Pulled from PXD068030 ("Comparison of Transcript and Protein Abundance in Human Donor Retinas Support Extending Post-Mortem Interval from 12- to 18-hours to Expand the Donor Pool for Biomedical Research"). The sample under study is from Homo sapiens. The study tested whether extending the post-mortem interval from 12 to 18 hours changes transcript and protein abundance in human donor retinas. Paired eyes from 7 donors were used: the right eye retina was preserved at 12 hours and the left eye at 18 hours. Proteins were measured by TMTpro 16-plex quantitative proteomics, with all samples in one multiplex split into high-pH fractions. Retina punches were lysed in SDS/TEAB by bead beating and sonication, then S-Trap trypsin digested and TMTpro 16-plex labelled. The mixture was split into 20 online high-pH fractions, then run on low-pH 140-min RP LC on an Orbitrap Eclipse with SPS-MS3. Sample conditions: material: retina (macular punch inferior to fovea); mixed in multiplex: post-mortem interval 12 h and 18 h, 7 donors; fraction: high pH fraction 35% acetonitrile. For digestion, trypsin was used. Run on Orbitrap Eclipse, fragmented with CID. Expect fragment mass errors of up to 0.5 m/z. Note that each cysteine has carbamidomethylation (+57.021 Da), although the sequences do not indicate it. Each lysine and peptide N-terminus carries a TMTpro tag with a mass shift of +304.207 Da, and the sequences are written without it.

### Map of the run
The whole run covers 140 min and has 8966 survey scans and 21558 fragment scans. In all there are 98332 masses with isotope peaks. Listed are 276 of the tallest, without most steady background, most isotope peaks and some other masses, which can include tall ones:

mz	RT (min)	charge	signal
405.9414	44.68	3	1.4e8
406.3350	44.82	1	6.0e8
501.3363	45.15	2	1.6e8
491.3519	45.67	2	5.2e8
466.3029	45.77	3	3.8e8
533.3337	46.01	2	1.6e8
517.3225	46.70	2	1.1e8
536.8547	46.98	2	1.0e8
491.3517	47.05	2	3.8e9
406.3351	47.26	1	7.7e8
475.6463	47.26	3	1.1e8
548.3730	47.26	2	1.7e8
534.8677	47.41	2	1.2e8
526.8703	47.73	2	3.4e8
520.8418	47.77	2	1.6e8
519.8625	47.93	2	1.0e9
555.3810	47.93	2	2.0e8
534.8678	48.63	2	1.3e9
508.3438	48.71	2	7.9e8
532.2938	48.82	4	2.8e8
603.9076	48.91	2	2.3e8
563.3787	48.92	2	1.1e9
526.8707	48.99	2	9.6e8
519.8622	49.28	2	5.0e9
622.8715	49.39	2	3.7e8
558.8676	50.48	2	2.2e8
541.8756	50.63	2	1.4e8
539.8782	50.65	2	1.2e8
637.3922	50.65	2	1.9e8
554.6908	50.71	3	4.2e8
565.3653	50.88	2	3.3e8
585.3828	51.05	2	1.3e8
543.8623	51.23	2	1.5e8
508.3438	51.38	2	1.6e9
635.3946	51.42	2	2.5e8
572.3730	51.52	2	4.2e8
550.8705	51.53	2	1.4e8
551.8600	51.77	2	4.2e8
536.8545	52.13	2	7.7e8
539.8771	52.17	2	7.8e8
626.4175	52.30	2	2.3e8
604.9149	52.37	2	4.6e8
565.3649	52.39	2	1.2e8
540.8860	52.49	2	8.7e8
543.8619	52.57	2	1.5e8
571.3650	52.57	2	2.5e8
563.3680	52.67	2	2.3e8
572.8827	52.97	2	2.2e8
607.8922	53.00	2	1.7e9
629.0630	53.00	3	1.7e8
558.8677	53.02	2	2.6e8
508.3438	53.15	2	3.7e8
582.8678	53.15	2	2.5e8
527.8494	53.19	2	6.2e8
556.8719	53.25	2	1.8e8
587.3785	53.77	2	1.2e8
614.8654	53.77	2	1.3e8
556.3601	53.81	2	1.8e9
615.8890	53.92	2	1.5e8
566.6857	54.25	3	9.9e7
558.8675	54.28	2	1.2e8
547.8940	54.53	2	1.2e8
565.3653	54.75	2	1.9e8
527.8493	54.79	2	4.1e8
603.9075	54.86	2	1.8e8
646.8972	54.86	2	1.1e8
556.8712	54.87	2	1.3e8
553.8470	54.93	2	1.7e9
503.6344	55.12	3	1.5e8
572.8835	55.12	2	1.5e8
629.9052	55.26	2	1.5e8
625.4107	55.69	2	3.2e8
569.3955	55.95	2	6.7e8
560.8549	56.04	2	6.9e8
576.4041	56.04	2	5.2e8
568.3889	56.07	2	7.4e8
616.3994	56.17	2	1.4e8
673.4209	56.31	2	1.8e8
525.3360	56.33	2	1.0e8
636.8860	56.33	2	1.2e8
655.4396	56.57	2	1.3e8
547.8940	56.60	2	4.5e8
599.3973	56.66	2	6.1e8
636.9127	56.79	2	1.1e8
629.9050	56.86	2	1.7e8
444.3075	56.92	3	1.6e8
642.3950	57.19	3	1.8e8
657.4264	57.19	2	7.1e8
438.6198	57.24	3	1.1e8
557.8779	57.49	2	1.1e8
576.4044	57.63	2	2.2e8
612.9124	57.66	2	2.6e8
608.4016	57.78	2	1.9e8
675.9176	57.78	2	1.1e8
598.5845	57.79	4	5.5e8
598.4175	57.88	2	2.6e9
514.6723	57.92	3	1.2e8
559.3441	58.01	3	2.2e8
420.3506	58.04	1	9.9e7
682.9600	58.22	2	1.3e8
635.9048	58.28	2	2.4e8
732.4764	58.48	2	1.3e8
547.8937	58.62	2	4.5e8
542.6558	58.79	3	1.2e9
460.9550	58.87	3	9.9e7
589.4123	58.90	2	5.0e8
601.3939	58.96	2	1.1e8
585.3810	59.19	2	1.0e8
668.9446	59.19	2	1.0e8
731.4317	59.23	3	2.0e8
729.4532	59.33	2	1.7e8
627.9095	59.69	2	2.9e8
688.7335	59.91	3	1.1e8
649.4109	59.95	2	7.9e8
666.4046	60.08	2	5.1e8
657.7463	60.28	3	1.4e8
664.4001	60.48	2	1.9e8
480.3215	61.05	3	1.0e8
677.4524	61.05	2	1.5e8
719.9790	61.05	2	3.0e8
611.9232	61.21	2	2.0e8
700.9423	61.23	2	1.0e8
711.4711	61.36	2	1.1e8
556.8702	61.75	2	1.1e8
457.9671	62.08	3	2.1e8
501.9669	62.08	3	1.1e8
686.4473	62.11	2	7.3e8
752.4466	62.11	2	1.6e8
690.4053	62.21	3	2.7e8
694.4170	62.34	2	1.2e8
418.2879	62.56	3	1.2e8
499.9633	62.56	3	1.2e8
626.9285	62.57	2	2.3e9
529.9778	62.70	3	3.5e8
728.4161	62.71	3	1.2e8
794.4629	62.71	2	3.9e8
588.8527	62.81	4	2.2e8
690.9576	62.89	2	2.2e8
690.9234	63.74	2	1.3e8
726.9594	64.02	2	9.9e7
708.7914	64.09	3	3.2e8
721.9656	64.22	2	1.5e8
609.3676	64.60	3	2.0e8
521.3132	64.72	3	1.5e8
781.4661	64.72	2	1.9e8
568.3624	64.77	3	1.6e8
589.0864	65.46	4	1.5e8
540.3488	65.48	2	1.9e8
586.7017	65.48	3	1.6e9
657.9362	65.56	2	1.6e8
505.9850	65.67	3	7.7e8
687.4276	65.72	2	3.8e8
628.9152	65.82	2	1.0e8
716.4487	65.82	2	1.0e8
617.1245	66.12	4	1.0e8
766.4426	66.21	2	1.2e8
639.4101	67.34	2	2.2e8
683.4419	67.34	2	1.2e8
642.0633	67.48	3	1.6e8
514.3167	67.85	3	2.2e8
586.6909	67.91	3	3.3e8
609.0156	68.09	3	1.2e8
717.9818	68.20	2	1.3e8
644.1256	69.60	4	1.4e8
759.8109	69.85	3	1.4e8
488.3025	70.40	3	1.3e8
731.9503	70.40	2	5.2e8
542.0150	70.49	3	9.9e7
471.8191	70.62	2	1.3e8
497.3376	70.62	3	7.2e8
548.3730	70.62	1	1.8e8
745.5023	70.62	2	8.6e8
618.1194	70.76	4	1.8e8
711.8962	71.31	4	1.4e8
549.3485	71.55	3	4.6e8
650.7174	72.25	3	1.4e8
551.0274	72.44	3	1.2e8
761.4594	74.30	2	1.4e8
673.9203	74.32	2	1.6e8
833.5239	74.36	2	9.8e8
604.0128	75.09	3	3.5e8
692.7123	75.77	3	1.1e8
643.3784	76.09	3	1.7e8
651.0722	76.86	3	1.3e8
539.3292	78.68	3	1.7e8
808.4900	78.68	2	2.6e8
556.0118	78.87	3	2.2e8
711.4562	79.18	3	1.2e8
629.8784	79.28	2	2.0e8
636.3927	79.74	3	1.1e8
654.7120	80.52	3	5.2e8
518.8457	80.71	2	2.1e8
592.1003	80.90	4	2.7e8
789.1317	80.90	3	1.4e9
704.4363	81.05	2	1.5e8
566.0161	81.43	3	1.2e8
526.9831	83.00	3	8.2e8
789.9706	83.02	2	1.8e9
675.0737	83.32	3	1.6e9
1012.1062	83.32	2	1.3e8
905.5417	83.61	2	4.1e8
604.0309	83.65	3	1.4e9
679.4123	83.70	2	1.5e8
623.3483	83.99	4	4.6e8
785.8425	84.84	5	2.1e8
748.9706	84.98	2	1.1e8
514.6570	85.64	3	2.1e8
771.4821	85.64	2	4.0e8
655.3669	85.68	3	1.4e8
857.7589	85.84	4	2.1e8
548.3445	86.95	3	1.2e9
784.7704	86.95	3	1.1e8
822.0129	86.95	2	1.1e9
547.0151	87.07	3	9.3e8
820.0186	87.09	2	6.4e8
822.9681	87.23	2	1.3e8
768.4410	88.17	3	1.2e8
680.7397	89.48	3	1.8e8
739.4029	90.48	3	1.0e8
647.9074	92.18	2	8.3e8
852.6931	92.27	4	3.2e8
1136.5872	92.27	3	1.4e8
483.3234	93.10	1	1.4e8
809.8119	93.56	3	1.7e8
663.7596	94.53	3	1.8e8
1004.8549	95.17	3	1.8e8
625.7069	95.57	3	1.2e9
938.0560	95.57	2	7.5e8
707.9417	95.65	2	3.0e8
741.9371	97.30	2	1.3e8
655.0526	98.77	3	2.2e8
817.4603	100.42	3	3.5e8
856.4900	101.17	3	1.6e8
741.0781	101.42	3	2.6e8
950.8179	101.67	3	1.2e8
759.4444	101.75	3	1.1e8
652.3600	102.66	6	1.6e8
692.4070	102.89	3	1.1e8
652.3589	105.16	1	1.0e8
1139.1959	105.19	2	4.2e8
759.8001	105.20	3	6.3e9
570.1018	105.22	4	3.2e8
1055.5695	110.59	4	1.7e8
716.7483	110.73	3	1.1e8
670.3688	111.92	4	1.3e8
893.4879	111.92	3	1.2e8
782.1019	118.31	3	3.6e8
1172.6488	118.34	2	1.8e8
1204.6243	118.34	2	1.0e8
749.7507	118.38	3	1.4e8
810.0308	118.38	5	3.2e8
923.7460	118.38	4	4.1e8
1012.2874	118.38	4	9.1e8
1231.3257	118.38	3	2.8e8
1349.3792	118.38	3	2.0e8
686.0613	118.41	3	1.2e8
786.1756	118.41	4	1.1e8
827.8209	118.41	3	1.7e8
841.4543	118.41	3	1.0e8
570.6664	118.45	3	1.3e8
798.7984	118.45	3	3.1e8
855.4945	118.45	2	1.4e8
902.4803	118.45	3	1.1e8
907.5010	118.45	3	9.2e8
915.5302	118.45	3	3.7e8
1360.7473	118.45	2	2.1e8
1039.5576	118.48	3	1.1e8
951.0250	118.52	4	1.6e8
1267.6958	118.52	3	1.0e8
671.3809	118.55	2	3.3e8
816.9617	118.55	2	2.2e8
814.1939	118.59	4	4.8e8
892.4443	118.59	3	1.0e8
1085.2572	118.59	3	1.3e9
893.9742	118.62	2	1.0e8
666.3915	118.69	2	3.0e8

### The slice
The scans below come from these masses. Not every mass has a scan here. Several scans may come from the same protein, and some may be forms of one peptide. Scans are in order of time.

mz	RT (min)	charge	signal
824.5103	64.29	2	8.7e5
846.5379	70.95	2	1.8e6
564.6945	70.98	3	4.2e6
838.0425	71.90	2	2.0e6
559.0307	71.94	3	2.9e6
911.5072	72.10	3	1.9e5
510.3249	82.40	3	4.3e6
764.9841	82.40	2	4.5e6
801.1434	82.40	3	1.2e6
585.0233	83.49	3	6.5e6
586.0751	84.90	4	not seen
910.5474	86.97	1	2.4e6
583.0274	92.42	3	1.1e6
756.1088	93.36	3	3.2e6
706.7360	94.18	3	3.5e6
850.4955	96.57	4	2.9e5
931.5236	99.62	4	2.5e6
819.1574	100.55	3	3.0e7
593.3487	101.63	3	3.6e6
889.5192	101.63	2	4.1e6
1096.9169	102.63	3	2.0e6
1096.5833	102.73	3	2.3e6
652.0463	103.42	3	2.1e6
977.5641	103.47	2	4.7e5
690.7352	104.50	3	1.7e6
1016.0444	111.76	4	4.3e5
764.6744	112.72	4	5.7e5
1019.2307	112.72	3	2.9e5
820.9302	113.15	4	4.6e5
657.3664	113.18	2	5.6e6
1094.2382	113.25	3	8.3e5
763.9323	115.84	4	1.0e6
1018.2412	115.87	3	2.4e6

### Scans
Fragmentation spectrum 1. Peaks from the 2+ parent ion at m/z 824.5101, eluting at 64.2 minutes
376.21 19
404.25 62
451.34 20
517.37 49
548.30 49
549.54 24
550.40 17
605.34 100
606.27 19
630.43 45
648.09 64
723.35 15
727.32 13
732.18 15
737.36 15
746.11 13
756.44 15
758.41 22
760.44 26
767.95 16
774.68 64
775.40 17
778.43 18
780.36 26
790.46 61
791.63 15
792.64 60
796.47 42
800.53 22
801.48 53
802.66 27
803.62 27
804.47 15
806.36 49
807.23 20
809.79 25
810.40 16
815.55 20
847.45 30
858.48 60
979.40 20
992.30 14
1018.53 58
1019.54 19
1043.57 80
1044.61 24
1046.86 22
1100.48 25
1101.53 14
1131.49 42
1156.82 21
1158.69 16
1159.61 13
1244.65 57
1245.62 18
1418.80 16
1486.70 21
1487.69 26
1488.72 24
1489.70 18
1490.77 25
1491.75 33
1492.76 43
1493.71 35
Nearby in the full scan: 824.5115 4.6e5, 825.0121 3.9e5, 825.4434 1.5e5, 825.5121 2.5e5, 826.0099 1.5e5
Best hit: VLLCGPVGPK (confident)
Protein: ADP-dependent glucokinase (ADPGK, Q9BRR6)
Annotation:
a1: 376.21
b1: 404.25
y1: 451.34
b2: 517.37
y2: 548.30
y3: 605.34
y3 13C: 606.27
b3: 630.43
b4: 790.46
b4 13C: 791.63
y5: 801.48
y5 13C: 802.66
p-18^2: 815.55
b5: 847.45
y6: 858.48
y7: 1018.53
y7 13C: 1019.54
b7: 1043.57
b7 13C: 1044.61
b8: 1100.48
b8 13C: 1101.53
y8: 1131.49
y9: 1244.65
y9 13C: 1245.62

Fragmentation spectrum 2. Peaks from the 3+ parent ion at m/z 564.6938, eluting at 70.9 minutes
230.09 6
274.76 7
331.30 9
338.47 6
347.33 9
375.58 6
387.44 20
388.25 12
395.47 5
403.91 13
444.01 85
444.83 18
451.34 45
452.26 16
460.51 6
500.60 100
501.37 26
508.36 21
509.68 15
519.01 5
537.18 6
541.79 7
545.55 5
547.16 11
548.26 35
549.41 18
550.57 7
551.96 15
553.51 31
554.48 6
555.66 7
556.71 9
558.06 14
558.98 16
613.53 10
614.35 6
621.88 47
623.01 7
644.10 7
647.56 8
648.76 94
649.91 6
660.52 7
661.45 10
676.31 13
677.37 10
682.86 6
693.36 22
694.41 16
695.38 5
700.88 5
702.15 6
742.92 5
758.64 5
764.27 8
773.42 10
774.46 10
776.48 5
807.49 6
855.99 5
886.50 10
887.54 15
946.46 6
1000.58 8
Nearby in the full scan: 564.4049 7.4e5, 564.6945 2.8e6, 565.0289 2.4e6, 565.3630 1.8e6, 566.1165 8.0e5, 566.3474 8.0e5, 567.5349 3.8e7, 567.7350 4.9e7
Best hit: GQIVAILQNK (confident)
Protein: Rho guanine nucleotide exchange factor 37 (ARHGEF37, A1IGU5)
Annotation:
y3^2: 347.33
b5^2: 387.44
y4^2: 403.91
b6^2: 444.01
y1: 451.34
y1 13C: 452.26
y5^2: 460.51
b7^2: 500.60
y7^2: 545.55
y2-17: 548.26
p-18^3: 558.98
b9^2: 621.88
y3-17: 676.31
y3: 693.36
b5: 773.42
b6: 886.50

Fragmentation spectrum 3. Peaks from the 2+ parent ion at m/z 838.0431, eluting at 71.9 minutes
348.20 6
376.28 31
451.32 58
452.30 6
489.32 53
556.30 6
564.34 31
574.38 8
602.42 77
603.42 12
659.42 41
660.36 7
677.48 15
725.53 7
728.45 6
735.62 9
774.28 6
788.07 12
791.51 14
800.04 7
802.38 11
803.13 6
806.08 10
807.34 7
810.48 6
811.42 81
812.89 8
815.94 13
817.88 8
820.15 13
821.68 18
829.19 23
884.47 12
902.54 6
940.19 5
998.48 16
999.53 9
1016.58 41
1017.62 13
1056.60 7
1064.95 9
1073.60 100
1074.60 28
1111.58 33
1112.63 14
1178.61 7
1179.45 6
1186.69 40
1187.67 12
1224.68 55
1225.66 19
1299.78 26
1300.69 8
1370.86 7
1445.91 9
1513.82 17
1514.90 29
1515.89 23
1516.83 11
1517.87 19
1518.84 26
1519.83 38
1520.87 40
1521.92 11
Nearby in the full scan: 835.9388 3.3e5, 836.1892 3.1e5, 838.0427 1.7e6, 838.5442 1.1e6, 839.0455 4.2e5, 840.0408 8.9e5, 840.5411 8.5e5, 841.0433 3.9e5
Best hit: ALLGPQNLIK (confident)
Protein: Rho guanine nucleotide exchange factor 37 (ARHGEF37, A1IGU5)
Annotation:
a1: 348.20
b1: 376.28
y1: 451.32
y1 13C: 452.30
b2: 489.32
y2: 564.34
a3: 574.38
b3: 602.42
b3 13C: 603.42
b4: 659.42
y3: 677.48
a5: 728.45
y4: 791.51
p-18^2: 829.19
b6: 884.47
y5-17: 902.54
b7: 998.48
y6: 1016.58
y6 13C: 1017.62
y7-17: 1056.60
y7: 1073.60
y7 13C: 1074.60
b8: 1111.58
b8 13C: 1112.63
y8: 1186.69
y8 13C: 1187.67
b9: 1224.68
b9 13C: 1225.66
y9: 1299.78
y9 13C: 1300.69

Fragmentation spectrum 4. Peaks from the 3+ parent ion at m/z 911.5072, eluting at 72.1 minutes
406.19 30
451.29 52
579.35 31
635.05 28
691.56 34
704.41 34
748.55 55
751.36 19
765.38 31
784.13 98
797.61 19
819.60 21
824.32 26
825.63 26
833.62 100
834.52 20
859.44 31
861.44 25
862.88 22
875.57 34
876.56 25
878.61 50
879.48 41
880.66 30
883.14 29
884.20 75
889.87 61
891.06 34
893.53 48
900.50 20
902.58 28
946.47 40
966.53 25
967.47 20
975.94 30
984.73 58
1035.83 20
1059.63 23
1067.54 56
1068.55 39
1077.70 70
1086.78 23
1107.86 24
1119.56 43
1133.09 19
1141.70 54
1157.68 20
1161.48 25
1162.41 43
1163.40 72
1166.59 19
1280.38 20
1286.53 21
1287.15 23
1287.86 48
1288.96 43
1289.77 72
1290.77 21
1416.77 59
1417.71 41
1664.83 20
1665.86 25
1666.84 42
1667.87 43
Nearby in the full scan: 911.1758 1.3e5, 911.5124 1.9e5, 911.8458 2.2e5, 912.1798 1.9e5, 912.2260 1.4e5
Best hit: EKWESLNAVTSNWQK (fairly confident)
Protein: Utrophin (UTRN, P46939)
Annotation:
a1: 406.19
y1: 451.29
y2: 579.35
b5^2: 635.05
b6^2: 691.56
b7^2: 748.55
y3: 765.38
b8^2: 784.13
b9^2: 833.62
y4-18: 861.44
b10^2: 884.20
y5: 966.53
y5 13C: 967.47
b12^2: 984.73
y6: 1067.54
y6 13C: 1068.55
b13^2: 1077.70
b14-17^2 or b14-18^2: 1133.09
b14^2: 1141.70
y7: 1166.59
b9: 1665.86

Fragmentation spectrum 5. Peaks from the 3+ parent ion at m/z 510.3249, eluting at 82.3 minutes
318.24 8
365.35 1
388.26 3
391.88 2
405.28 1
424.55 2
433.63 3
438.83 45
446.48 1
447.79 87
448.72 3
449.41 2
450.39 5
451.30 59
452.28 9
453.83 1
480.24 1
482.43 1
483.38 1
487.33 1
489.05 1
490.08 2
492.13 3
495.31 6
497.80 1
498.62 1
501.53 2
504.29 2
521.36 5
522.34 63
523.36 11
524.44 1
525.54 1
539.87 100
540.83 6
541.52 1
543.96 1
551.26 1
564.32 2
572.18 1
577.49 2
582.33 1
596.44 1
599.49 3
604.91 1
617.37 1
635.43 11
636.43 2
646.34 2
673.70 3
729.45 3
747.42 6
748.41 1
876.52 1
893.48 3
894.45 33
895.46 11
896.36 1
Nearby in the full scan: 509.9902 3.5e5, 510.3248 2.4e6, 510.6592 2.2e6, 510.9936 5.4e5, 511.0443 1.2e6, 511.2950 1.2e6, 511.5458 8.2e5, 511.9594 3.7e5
Best hit: VLETFLAK (fairly confident); or LVTEFLAK (doubtful)
More than one sequence is compatible with the scan.
Protein: E3 ubiquitin/ISG15 ligase TRIM25 (TRIM25, Q14258)
Annotation (top candidate):
y3^2: 318.24
y4^2: 391.88
b5-18^2: 438.83
b5^2: 447.79
y1: 451.30
y1 13C: 452.28
b6-18^2: 495.31
y2: 522.34
y2 13C: 523.36
b7^2: 539.87
y3: 635.43
y3 13C: 636.43
b4-18: 729.45
b4: 747.42
b4 13C: 748.41
b5: 894.45
b5 13C: 895.46

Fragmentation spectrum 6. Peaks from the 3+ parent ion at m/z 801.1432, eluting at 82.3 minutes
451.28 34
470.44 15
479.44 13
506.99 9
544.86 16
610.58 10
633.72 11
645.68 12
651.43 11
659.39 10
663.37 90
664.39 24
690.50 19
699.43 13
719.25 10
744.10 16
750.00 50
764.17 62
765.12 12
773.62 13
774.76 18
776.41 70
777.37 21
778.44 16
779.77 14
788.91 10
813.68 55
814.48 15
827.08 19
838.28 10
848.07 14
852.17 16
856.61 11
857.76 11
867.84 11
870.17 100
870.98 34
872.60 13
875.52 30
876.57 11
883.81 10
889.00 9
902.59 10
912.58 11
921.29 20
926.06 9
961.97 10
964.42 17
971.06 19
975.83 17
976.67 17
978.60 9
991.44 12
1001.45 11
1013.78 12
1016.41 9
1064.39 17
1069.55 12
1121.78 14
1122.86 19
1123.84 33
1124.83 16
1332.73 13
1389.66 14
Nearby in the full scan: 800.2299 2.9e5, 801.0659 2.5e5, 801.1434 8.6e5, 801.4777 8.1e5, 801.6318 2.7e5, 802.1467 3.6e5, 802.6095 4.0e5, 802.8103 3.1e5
Best hit: AALVGGTTMIIGHVLPDK (confident)
Protein: Dihydropyrimidinase-related protein 5 (DPYSL5, Q9BPU6)
Annotation:
y1: 451.28
y6^2: 506.99
b9-18^2: 544.86
b10^2: 610.58
b4: 659.39
y3: 663.37
y3 13C: 664.39
b13^2 or y11^2: 764.17
y4: 776.41
y4 13C: 777.37
b14^2: 813.68
b15^2: 870.17
y5: 875.52
y5 13C: 876.57
y17^2: 1013.78
y7: 1069.55
b11: 1332.73

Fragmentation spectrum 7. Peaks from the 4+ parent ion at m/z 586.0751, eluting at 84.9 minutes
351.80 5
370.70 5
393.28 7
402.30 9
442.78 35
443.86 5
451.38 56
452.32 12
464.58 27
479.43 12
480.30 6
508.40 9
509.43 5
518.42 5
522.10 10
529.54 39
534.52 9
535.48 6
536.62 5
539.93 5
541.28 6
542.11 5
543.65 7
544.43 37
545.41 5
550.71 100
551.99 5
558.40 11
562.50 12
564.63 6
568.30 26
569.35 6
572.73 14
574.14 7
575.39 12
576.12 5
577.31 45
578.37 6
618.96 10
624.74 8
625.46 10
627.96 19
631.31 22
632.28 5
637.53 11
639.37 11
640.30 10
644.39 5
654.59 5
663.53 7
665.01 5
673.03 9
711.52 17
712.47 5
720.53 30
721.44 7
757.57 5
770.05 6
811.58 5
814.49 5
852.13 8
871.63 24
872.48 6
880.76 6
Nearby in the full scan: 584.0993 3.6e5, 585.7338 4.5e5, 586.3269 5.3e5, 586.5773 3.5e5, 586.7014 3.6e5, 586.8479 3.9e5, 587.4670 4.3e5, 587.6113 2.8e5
Best hit: AAALATVNAWAEQTGMK (confident)
Protein: Cytoskeleton-associated protein 5 (CKAP5, Q14008)
Annotation:
y1: 451.38
y1 13C: 452.32
b3: 518.42
b9^2: 544.43
y8-18^2: 618.96
y8^2: 627.96
b4: 631.31
b4 13C: 632.28
b10^2: 637.53
y3: 639.37
b11^2: 673.03
y10-18^2: 711.52
y10^2: 720.53
y11^2: 770.05
b15-18^2: 871.63

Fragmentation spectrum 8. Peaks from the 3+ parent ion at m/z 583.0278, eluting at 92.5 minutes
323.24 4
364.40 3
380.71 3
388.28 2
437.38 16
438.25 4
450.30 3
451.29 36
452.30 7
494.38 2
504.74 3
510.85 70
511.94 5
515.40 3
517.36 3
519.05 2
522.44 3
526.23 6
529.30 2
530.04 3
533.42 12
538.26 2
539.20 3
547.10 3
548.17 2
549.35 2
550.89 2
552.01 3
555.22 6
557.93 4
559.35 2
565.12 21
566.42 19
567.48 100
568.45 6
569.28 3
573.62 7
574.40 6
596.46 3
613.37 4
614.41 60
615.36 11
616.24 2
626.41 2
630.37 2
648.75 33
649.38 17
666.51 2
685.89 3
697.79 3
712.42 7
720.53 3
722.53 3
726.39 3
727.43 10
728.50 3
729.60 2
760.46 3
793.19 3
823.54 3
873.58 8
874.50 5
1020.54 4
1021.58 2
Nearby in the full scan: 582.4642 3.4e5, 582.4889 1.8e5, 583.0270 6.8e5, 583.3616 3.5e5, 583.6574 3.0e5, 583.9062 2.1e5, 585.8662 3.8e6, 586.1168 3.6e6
Best hit: IQDVLFLYK (confident)
Protein: Protein FAM234A (FAM234A, Q9H0X4)
Annotation:
b4^2: 380.71
b5^2: 437.38
y1: 451.29
y1 13C: 452.30
y5^2: 494.38
b6^2: 510.85
b2-17: 529.30
b7^2: 567.48
y2: 614.41
y2 13C: 615.36
b8^2: 648.75
y3: 727.43
y3 13C: 728.50
b4: 760.46
b5: 873.58
b6: 1020.54
b6 13C: 1021.58

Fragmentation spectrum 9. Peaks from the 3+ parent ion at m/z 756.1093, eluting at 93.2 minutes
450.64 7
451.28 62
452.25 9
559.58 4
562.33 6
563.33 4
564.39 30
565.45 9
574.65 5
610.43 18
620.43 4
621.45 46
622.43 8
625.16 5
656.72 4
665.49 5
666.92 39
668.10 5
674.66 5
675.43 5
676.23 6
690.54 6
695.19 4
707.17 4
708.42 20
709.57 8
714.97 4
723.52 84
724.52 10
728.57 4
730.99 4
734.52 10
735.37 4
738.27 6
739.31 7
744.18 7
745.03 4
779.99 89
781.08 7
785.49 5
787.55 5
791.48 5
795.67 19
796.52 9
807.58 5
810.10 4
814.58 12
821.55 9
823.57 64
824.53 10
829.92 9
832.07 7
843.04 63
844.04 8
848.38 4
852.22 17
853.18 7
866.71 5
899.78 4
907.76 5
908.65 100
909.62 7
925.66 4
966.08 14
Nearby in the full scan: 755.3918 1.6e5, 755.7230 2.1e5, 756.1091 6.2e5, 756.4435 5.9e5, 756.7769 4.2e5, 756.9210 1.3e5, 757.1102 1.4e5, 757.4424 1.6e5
Best hit: SSPNACGGIALILSGLK (fairly confident)
Protein: Tripeptidyl-peptidase 2 (TPP2, P29144)
Annotation:
y1: 451.28
y1 13C: 452.25
y2: 564.39
y2 13C: 565.45
b10^2: 610.43
y3: 621.45
y3 13C: 622.43
b11^2: 666.92
y4: 708.42
y4 13C: 709.57
b12^2: 723.52
b13^2: 779.99
b14-18^2: 814.58
y5: 821.55
b14^2: 823.57
b15-18^2: 843.04
b15^2: 852.22
b16^2: 908.65

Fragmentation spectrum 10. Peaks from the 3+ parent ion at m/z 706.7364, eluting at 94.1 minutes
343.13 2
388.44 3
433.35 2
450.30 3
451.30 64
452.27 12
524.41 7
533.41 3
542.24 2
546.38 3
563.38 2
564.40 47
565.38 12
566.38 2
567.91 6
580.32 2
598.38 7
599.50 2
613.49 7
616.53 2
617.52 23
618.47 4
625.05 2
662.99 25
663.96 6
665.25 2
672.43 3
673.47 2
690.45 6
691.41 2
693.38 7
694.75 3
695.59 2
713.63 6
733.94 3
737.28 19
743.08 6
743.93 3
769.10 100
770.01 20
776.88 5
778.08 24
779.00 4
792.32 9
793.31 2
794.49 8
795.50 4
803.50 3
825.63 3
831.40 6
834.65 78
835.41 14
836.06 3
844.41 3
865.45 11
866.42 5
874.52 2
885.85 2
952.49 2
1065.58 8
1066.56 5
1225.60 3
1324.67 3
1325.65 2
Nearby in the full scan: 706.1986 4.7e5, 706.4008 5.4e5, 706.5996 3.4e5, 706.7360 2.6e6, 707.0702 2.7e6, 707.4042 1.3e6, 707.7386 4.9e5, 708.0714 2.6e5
Best hit: FQWVSLCVTELK (confident)
Protein: Rho guanine nucleotide exchange factor 37 (ARHGEF37, A1IGU5)
Annotation:
y1: 451.30
b6-18^2: 524.41
b6^2: 533.41
y2-18: 546.38
b2-17: 563.38
y2: 564.40
y2 13C: 565.38
b2: 580.32
b7^2: 613.49
b8^2: 662.99
y3: 693.38
b10-18^2: 769.10
b10^2: 778.08
y4: 794.49
y4 13C: 795.50
b11^2: 834.65
b4: 865.45
b4 13C: 866.42
b5: 952.49
b6: 1065.58
b6 13C: 1066.56
b7: 1225.60
b8: 1324.67
b8 13C: 1325.65

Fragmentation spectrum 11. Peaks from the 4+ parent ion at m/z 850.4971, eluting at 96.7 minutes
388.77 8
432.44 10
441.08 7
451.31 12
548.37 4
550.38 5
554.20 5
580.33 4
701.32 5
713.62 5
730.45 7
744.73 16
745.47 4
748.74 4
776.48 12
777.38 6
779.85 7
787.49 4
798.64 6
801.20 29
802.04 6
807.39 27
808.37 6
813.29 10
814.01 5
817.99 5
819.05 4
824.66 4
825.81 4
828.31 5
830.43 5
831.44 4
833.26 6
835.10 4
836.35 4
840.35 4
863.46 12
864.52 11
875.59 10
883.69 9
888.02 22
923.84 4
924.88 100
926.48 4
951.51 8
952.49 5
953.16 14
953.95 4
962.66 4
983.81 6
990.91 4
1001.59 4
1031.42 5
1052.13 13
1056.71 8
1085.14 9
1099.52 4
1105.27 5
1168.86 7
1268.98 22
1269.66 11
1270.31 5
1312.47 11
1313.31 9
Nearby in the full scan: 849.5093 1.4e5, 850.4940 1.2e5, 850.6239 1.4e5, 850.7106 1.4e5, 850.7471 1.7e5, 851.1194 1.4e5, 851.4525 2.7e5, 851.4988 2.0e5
Best hit: LLIEPTAGVGVAAVLSQHFQTVSPEVK (fairly confident)
Protein: Serine racemase (SRR, Q9GZT4)
Annotation:
y4^2: 388.77
y5^2: 432.44
y1: 451.31
y2: 550.38
y4: 776.48
y4 13C: 777.38
b14^2: 798.64
y5: 863.46
b8: 1099.52
b20^2: 1168.86
b22^2: 1268.98
b23^2: 1312.47

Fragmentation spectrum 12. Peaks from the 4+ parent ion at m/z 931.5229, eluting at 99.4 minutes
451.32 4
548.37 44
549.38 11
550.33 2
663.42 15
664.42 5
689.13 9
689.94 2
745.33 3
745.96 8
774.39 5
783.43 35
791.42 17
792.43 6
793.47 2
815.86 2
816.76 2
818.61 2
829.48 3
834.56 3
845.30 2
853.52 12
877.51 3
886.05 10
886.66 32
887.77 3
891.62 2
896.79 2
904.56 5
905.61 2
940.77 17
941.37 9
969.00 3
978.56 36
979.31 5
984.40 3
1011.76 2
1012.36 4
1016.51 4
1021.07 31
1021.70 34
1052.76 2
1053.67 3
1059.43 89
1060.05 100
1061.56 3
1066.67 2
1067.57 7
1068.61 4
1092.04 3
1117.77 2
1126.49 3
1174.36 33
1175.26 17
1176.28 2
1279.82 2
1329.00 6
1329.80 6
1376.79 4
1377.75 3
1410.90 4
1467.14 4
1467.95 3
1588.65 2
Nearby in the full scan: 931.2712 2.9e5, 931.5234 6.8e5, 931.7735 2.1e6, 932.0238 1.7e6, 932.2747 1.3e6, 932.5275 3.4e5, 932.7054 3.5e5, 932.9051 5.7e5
Best hit: FRVVSMDEN[+0.9840]FHPLNELIPLVYIQDPK (tentative); or FRVVSMDENFHPLNELIPLVYIQDPK at M+1 (doubtful); or FRVVSMDENFHPLN[+0.9840]ELIPLVYIQDPK (doubtful)
The 1 Da shift has two readings: isotope or deamidation.
Protein: Alpha-2-macroglobulin (A2M, P01023)
Annotation (top candidate):
y1: 451.32
y2: 548.37
y2 13C: 549.38
y3: 663.42
y3 13C: 664.42
y9^2: 689.13
y4-17: 774.39
b17^3: 783.43
y4: 791.42
y4 13C: 792.43
b11^2: 834.56
b19^3: 853.52
b20^3: 886.05
y5: 904.56
y5 13C: 905.61
b21^3: 940.77
b22^3: 978.56
b23^3: 1021.07
b24^3: 1059.43
y6: 1067.57
y6 13C: 1068.61
b16^2: 1117.77
b17^2: 1174.36
y8: 1279.82
y9: 1376.79
y9 13C: 1377.75

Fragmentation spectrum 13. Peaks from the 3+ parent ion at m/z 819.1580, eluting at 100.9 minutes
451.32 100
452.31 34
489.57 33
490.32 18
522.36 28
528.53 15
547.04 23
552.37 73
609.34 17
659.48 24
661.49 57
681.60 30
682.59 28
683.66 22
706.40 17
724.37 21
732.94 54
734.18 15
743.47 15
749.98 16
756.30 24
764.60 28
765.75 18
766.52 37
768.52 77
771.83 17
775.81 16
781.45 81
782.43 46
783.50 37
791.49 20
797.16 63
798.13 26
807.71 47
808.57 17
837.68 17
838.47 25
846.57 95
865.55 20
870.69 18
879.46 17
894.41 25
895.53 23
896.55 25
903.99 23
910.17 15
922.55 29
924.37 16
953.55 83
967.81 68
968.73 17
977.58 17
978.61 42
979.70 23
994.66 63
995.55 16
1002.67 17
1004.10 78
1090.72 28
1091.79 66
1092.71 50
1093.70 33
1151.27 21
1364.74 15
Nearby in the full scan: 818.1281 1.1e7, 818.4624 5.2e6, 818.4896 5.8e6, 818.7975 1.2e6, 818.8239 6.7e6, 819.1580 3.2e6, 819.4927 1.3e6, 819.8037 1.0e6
Best hit: LLIYAVLPTGDVIGDSAK at M+2 (confident)
Protein: Alpha-2-macroglobulin (A2M, P01023)
Annotation:
y1: 451.32
y1 13C: 452.31
y2: 522.36
y3: 609.34
y4-18: 706.40
y4: 724.37
y5: 781.45
y5 13C: 782.43
b4: 807.71
b4 13C: 808.57
b14^2: 865.55
y6: 894.41
b6: 977.58
b7: 1090.72

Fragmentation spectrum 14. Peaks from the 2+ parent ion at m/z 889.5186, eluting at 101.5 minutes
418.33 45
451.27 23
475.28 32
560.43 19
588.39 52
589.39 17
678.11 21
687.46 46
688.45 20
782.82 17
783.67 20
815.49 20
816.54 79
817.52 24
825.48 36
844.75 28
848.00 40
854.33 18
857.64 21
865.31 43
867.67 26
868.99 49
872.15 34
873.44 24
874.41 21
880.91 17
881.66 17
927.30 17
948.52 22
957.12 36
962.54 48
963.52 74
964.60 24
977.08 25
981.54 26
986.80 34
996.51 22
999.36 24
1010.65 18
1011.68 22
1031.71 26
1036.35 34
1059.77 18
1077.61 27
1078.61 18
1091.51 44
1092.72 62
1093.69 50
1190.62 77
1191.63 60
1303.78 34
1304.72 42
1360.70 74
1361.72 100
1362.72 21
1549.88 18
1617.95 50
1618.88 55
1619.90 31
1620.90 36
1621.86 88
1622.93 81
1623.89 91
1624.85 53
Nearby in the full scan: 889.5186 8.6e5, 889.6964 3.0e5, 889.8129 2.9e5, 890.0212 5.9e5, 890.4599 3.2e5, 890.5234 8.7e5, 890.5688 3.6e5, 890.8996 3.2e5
Best hit: LGLVEFNILWNR (confident)
Protein: Calpain-1 catalytic subunit (CAPN1, P07384)
Annotation:
b1: 418.33
b2 or y3: 475.28
a3: 560.43
b3 or y4: 588.39
b4: 687.46
b4 13C: 688.45
y6: 815.49
b5: 816.54
b5 13C: 817.52
y7: 962.54
b6: 963.52
b6 13C: 964.60
b7: 1077.61
b7 13C: 1078.61
y8: 1091.51
y9: 1190.62
y9 13C: 1191.63
y10 or b9: 1303.78
y11: 1360.70

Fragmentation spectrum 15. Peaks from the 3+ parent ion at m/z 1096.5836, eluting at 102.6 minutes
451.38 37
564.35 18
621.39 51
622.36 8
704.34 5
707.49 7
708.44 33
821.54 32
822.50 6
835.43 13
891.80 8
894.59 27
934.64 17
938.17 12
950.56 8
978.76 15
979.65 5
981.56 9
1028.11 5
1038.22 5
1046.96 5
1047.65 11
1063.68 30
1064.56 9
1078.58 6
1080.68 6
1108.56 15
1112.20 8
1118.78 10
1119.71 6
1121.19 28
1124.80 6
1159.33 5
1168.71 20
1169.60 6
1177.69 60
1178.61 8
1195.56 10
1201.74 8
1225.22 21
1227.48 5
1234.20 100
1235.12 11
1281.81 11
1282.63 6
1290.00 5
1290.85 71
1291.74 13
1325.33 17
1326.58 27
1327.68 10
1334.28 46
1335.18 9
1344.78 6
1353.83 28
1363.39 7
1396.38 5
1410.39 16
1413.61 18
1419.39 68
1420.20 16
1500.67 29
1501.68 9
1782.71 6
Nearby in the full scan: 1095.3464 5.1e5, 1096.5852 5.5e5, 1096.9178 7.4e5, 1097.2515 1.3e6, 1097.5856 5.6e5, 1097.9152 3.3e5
Relative to scan 9, the neutral mass is about 1021.42 Da heavier. The peaks in common include that scan's y1, y2, y3, y4 and y5. Shifted by that mass, divided by the ion's charge: scan 9's b10^2 to 1121.19 (b20^2 here), b11^2 to 1177.69 (b21^2 here), b12^2 to 1234.20 (b22^2 here), b13^2 to 1290.85 (b23^2 here), b14^2 to 1334.28 (b24^2 here).
Best hit: GTQLMN[+0.9840]GTSMSSPNACGGIALILSGLK (confident)
Protein: Tripeptidyl-peptidase 2 (TPP2, P29144)
Annotation:
y1: 451.38
y2: 564.35
y3: 621.39
y3 13C: 622.36
b4: 704.34
b11^2: 707.49
y4: 708.44
y5: 821.54
y5 13C: 822.50
b5: 835.43
b15^2: 891.80
y15^2: 894.59
y6: 934.64
y16^2: 938.17
b6: 950.56
y17^2: 981.56
y18-18^2: 1038.22
y18^2: 1046.96
y7: 1047.65
b8: 1108.56
b20-18^2: 1112.20
y8: 1118.78
y8 13C: 1119.71
b20^2: 1121.19
b21-18^2: 1168.71
b21^2: 1177.69
b9: 1195.56
b22-18^2: 1225.22
b22^2: 1234.20
b23-18^2: 1281.81
b23^2: 1290.85
b24-18^2: 1325.33
b10: 1326.58
b10 13C: 1327.68
b24^2: 1334.28
b25-18^2: 1353.83
b26-18^2: 1410.39
b11: 1413.61
b26^2: 1419.39
b12: 1500.67
b12 13C: 1501.68
b15: 1782.71

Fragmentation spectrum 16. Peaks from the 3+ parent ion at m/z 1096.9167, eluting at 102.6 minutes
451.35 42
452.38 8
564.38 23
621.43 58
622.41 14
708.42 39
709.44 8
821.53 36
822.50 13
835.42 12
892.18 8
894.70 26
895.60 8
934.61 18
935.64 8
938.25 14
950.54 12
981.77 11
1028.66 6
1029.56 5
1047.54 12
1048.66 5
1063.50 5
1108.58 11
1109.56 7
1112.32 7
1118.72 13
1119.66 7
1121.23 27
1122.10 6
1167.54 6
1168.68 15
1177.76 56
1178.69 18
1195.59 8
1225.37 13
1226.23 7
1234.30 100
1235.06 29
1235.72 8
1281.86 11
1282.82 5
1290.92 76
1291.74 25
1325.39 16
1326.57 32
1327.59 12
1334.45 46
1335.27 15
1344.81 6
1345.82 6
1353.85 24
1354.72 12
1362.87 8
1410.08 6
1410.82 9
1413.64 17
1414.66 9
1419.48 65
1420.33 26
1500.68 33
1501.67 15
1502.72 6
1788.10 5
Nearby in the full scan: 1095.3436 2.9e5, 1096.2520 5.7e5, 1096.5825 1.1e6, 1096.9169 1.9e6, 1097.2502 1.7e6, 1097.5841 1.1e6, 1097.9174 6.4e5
Best hit: GTQLMN[+0.9840]GTSMSSPNACGGIALILSGLK at M+1 (fairly confident)
Protein: Tripeptidyl-peptidase 2 (TPP2, P29144)
Annotation:
y1: 451.35
y1 13C: 452.38
y2: 564.38
y3: 621.43
y3 13C: 622.41
y4: 708.42
y4 13C: 709.44
y5: 821.53
y5 13C: 822.50
b5: 835.42
b15^2: 892.18
y15^2: 894.70
y6: 934.61
y6 13C: 935.64
y16^2: 938.25
b6: 950.54
y17^2: 981.77
y18^2 or y7: 1047.54
b8: 1108.58
b8 13C: 1109.56
y8: 1118.72
y8 13C: 1119.66
b20^2: 1121.23
a9: 1167.54
b21-18^2: 1168.68
b21^2: 1177.76
b9: 1195.59
b22-18^2: 1225.37
b22^2: 1234.30
b23-18^2: 1281.86
b23^2: 1290.92
b24-18^2: 1325.39
b10: 1326.57
b10 13C: 1327.59
b24^2: 1334.45
b25-18^2: 1353.85
b25^2: 1362.87
b11: 1413.64
b11 13C: 1414.66
b26^2: 1419.48
b12: 1500.68
b12 13C: 1501.67
y15: 1788.10

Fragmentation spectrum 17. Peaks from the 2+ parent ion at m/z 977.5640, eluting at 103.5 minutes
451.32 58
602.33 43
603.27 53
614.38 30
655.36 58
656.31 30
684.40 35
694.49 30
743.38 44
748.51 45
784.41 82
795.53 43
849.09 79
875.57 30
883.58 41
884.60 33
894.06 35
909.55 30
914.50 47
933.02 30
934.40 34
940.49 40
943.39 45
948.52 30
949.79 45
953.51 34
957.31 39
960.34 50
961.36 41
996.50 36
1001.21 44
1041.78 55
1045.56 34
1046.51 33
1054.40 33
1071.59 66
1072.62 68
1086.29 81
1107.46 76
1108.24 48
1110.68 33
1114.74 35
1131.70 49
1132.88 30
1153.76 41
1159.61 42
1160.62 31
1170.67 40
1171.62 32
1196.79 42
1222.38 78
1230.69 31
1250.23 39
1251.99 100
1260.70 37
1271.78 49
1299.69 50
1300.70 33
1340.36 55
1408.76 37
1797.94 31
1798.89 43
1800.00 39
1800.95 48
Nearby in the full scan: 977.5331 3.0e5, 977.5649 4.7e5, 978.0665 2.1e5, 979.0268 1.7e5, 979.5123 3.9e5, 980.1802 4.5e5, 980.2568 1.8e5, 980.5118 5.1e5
Best hit: EIFTYLVEGFK (confident)
Protein: Lysosomal-trafficking regulator (LYST, Q99698)
Annotation:
y1: 451.32
y3: 655.36
y3 13C: 656.31
b3: 694.49
y4: 784.41
b4: 795.53
y5: 883.58
b5-18: 940.49
y6: 996.50
b6: 1071.59
y7: 1159.61
y7 13C: 1160.62
b7: 1170.67
b7 13C: 1171.62
y8: 1260.70
b8: 1299.69
b8 13C: 1300.70

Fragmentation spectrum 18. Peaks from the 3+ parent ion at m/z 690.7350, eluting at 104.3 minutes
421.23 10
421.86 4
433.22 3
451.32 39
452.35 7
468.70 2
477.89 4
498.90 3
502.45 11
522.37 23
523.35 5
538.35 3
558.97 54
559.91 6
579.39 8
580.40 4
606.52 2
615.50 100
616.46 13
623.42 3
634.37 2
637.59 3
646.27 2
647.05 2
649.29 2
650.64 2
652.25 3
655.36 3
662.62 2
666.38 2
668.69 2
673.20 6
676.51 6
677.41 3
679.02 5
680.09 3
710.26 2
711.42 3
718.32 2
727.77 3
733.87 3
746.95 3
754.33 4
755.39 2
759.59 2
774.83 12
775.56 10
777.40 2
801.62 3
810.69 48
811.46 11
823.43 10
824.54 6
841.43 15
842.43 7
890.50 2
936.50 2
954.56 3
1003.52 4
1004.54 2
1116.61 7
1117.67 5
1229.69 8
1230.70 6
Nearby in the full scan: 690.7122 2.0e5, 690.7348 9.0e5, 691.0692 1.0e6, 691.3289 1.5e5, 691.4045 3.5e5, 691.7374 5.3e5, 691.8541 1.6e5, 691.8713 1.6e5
Best hit: WDLGNLLLFN[+0.9840]GAK (fairly confident)
Protein: Lysosomal-trafficking regulator (LYST, Q99698)
Annotation:
y5^2: 421.23
y1: 451.32
y1 13C: 452.35
y6^2: 477.89
b6^2: 502.45
y2: 522.37
y2 13C: 523.35
b7^2: 558.97
y3: 579.39
y3 13C: 580.40
b8^2: 615.50
b11^2: 774.83
b12^2: 810.69
y5-18: 823.43
y5: 841.43
y5 13C: 842.43
b5: 890.50
y6: 954.56
b6: 1003.52
b6 13C: 1004.54
b7: 1116.61
b7 13C: 1117.67
b8: 1229.69
b8 13C: 1230.70

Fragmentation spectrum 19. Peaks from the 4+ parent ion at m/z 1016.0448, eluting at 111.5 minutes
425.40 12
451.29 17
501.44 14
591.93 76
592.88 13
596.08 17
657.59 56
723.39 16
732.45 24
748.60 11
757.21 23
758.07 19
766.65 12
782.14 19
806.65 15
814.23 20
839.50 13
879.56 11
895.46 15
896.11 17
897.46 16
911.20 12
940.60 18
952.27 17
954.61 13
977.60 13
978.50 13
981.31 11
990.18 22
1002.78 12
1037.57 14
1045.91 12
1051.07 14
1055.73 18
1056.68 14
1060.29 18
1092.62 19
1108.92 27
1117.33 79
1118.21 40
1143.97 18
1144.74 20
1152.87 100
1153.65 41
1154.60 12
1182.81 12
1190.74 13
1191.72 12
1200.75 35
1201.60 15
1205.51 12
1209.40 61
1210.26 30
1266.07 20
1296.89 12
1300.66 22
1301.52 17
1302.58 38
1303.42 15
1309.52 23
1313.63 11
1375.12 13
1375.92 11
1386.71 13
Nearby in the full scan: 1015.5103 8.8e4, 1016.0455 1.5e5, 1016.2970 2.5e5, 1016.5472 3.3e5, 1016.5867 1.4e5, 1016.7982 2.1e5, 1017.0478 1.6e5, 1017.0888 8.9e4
Best hit: LDTNTSTYLMSLLANDTLNIVASDHRPFTTK (confident)
Protein: Dihydropyrimidinase-related protein 5 (DPYSL5, Q9BPU6)
Annotation:
y1: 451.29
y7^2: 596.08
b9^2: 657.59
y10^2: 732.45
b4: 748.60
y11^2: 782.14
y19^3: 806.65
y5-18 or b13^2: 879.56
y5: 897.46
y14^2: 952.27
y15^2: 1002.78
b7: 1037.57
y16^2: 1060.29
y17^2: 1117.33
y18^2: 1152.87
y7: 1190.74
y7 13C: 1191.72
b8: 1200.75
b8 13C: 1201.60
y19^2: 1209.40
y20^2: 1266.07
y21^2: 1309.52
b9: 1313.63
y22^2: 1375.12

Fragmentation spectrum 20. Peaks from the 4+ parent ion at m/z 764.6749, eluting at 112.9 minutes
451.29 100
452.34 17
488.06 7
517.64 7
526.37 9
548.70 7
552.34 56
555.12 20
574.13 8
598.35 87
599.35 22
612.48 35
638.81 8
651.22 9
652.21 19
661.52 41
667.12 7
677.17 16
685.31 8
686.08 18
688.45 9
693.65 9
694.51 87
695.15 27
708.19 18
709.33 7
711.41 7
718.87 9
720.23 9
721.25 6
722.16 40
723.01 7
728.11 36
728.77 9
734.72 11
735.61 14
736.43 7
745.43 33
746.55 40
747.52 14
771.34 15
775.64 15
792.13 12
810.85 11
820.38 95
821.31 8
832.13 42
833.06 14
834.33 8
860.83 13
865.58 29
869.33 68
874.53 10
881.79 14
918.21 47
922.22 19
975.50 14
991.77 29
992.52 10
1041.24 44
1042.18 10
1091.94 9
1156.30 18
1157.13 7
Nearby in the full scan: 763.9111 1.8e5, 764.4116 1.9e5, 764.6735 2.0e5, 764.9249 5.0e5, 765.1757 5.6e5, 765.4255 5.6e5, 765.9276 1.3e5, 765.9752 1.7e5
Best hit: KAENPQCLLGDFVTEFFK (confident)
Protein: Rab3 GTPase-activating protein catalytic subunit (RAB3GAP1, Q15042)
Annotation:
y1: 451.29
y1 13C: 452.34
b4^2: 526.37
y2: 598.35
y2 13C: 599.35
b6^2: 638.81
b7^2: 718.87
y3: 745.43
b8^2: 775.64
y11^2: 810.85
b9^2: 832.13
b10^2: 860.83
y4: 874.53
b11^2: 918.21
y5: 975.50
b12^2: 991.77
b13^2: 1041.24
b14^2: 1091.94
b15^2: 1156.30

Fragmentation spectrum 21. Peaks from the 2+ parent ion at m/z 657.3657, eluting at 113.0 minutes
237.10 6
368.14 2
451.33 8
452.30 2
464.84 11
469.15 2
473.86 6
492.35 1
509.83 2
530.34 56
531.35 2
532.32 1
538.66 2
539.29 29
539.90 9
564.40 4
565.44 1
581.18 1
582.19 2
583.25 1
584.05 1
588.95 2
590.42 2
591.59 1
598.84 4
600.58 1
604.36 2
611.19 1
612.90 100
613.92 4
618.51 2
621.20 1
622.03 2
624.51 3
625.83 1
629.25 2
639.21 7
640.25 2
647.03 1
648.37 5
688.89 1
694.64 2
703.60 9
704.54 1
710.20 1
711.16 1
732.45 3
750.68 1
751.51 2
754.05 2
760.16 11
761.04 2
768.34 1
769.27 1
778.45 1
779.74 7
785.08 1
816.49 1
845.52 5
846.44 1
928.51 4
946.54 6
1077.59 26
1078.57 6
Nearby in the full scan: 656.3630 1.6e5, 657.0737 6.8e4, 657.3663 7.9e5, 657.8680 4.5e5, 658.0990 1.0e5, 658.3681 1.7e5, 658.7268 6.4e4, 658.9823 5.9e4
Best hit: WLQLTMFA (fairly confident)
Protein: Calpain-1 catalytic subunit (CAPN1, P07384)
Annotation:
y2: 237.10
y4-18: 451.33
y4-18 13C: 452.30
y4: 469.15
y5-18: 564.40
y5-18 13C: 565.44
y5: 582.19
p-18^2: 648.37
b3: 732.45
b4: 845.52
b4 13C: 846.44
b5-18: 928.51
b5: 946.54
b6: 1077.59
b6 13C: 1078.57

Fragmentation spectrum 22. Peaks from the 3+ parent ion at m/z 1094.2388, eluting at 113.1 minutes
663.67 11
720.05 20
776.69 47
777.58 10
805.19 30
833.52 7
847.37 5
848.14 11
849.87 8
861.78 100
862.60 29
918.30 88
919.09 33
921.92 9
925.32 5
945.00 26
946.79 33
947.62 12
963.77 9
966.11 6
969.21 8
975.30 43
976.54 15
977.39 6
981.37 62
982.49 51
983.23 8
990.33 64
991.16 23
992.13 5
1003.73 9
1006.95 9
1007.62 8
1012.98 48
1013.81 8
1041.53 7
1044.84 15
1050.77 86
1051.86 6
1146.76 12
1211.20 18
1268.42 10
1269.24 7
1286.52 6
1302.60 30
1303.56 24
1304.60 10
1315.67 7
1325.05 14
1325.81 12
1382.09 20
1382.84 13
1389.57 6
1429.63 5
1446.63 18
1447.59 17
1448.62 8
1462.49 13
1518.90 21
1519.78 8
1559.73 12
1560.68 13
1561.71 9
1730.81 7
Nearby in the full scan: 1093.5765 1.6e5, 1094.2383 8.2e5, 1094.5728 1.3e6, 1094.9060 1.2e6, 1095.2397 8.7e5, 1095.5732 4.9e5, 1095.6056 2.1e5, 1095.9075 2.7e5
Best hit: HYLDQLNHILGILGSPSQEDLNCIIN (confident)
Protein: Mitogen-activated protein kinase 1 (MAPK1, P28482) (or a close relative)
Annotation:
b8^2: 663.67
b9^2: 720.05
b10^2: 776.69
b11^2: 805.19
b4: 833.52
b12^2: 861.78
b13^2: 918.30
b14^2: 946.79
b23^3: 975.30
y8 or b15^2: 990.33
b24^3: 1012.98
b20^2: 1268.42
y11: 1302.60
y11 13C: 1303.56
b21-18^2: 1315.67
b21^2: 1325.05
b22^2: 1382.09
y12: 1389.57
y13-17: 1429.63
y13: 1446.63
y13 13C: 1447.59
y14: 1559.73
y14 13C: 1560.68

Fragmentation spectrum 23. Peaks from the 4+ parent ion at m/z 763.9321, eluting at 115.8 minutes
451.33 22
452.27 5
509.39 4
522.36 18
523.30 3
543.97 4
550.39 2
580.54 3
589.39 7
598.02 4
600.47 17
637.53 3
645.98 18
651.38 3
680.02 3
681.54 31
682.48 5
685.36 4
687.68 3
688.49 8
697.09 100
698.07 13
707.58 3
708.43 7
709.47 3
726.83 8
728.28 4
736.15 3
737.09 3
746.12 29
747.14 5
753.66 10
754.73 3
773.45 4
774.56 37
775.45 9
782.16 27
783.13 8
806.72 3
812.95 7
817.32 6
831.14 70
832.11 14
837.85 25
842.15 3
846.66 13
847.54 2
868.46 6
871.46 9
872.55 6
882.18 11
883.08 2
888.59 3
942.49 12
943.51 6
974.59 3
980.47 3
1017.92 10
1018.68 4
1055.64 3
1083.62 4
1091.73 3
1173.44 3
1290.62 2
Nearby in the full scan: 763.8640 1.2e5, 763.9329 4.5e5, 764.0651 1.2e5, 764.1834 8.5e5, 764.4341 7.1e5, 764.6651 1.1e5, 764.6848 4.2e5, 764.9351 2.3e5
Best hit: GNVLSLECIAEGLPTPIIYWAK (confident)
Protein: Neuronal cell adhesion molecule (NRCAM, Q92823)
Annotation:
y1: 451.33
y1 13C: 452.27
y2: 522.36
y2 13C: 523.30
b9^2: 645.98
b10^2: 681.54
b4: 688.49
y9^2: 697.09
y3: 708.43
y3 13C: 709.47
b11^2: 746.12
y10^2: 753.66
b12^2: 774.56
y11^2: 782.16
b13^2: 831.14
y12^2: 846.66
y4: 871.46
y13^2: 882.18
b6: 888.59
b18^2: 1091.73
b9: 1290.62

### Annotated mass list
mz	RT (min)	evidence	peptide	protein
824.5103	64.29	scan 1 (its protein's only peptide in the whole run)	VLLCGPVGPK	ADPGK (rests on one peptide)
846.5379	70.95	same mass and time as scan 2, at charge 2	GQIVAILQNK	ARHGEF37
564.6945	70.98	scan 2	GQIVAILQNK	ARHGEF37
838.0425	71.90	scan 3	ALLGPQNLIK	ARHGEF37
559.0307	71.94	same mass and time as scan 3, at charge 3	ALLGPQNLIK	ARHGEF37
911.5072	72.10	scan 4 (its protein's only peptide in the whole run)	EKWESLNAVTSNWQK	UTRN (rests on one peptide)
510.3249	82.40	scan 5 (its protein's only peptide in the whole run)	VLETFLAK	TRIM25 (rests on one peptide)
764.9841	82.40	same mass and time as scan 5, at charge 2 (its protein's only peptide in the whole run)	VLETFLAK	TRIM25 (rests on one peptide)
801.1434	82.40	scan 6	AALVGGTTMIIGHVLPDK	DPYSL5
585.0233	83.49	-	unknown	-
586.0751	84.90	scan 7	AAALATVNAWAEQTGMK	CKAP5
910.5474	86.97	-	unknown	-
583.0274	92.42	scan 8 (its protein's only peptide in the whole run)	IQDVLFLYK	FAM234A (rests on one peptide)
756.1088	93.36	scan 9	SSPNACGGIALILSGLK	TPP2
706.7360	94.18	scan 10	FQWVSLCVTELK	ARHGEF37
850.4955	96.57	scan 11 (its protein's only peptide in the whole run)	LLIEPTAGVGVAAVLSQHFQTVSPEVK	SRR (rests on one peptide)
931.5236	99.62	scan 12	FRVVSMDEN[+0.9840]FHPLNELIPLVYIQDPK (uncertain)	A2M
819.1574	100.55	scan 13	LLIYAVLPTGDVIGDSAK at M+2	A2M
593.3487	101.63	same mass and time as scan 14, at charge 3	LGLVEFNILWNR	CAPN1
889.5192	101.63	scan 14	LGLVEFNILWNR	CAPN1
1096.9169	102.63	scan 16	GTQLMN[+0.9840]GTSMSSPNACGGIALILSGLK at M+1	TPP2
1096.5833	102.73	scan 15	GTQLMN[+0.9840]GTSMSSPNACGGIALILSGLK	TPP2
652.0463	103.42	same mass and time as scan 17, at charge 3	EIFTYLVEGFK	LYST
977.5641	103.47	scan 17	EIFTYLVEGFK	LYST
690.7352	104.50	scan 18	WDLGNLLLFN[+0.9840]GAK	LYST
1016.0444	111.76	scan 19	LDTNTSTYLMSLLANDTLNIVASDHRPFTTK	DPYSL5
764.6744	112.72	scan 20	KAENPQCLLGDFVTEFFK	RAB3GAP1
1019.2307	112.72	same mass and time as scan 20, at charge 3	KAENPQCLLGDFVTEFFK	RAB3GAP1
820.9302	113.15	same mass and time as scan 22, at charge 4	HYLDQLNHILGILGSPSQEDLNCIIN	MAPK1 (or a close relative)
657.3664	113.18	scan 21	WLQLTMFA	CAPN1
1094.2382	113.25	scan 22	HYLDQLNHILGILGSPSQEDLNCIIN	MAPK1 (or a close relative)
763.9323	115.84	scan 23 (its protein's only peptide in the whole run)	GNVLSLECIAEGLPTPIIYWAK	NRCAM (rests on one peptide)
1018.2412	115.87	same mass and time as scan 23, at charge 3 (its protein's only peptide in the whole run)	GNVLSLECIAEGLPTPIIYWAK	NRCAM (rests on one peptide)

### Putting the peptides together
- Scans 2, 3 and 10: 3 peptides of Rho guanine nucleotide exchange factor 37 (ARHGEF37, A1IGU5). These scans cover residues 276-287, 353-362 and 530-539 of its 675 residues.
- Scans 6 and 19: 2 peptides of Dihydropyrimidinase-related protein 5 (DPYSL5, Q9BPU6). These scans cover residues 88-105 and 302-332 of its 564 residues.
- Scans 9, 15 and 16: 2 peptides of Tripeptidyl-peptidase 2 (TPP2, P29144). These scans cover residues 441-467 of its 1249 residues.
- Scans 12 and 13: 2 peptides of Alpha-2-macroglobulin (A2M, P01023). These scans cover residues 146-171 and 540-557 of its 1474 residues.
- Scans 14 and 21: 2 peptides of Calpain-1 catalytic subunit (CAPN1, P07384). These scans cover residues 605-616 and 707-714 of its 714 residues.
- Scans 17 and 18: 2 peptides of Lysosomal-trafficking regulator (LYST, Q99698). These scans cover residues 1665-1677 and 2704-2714 of its 3801 residues.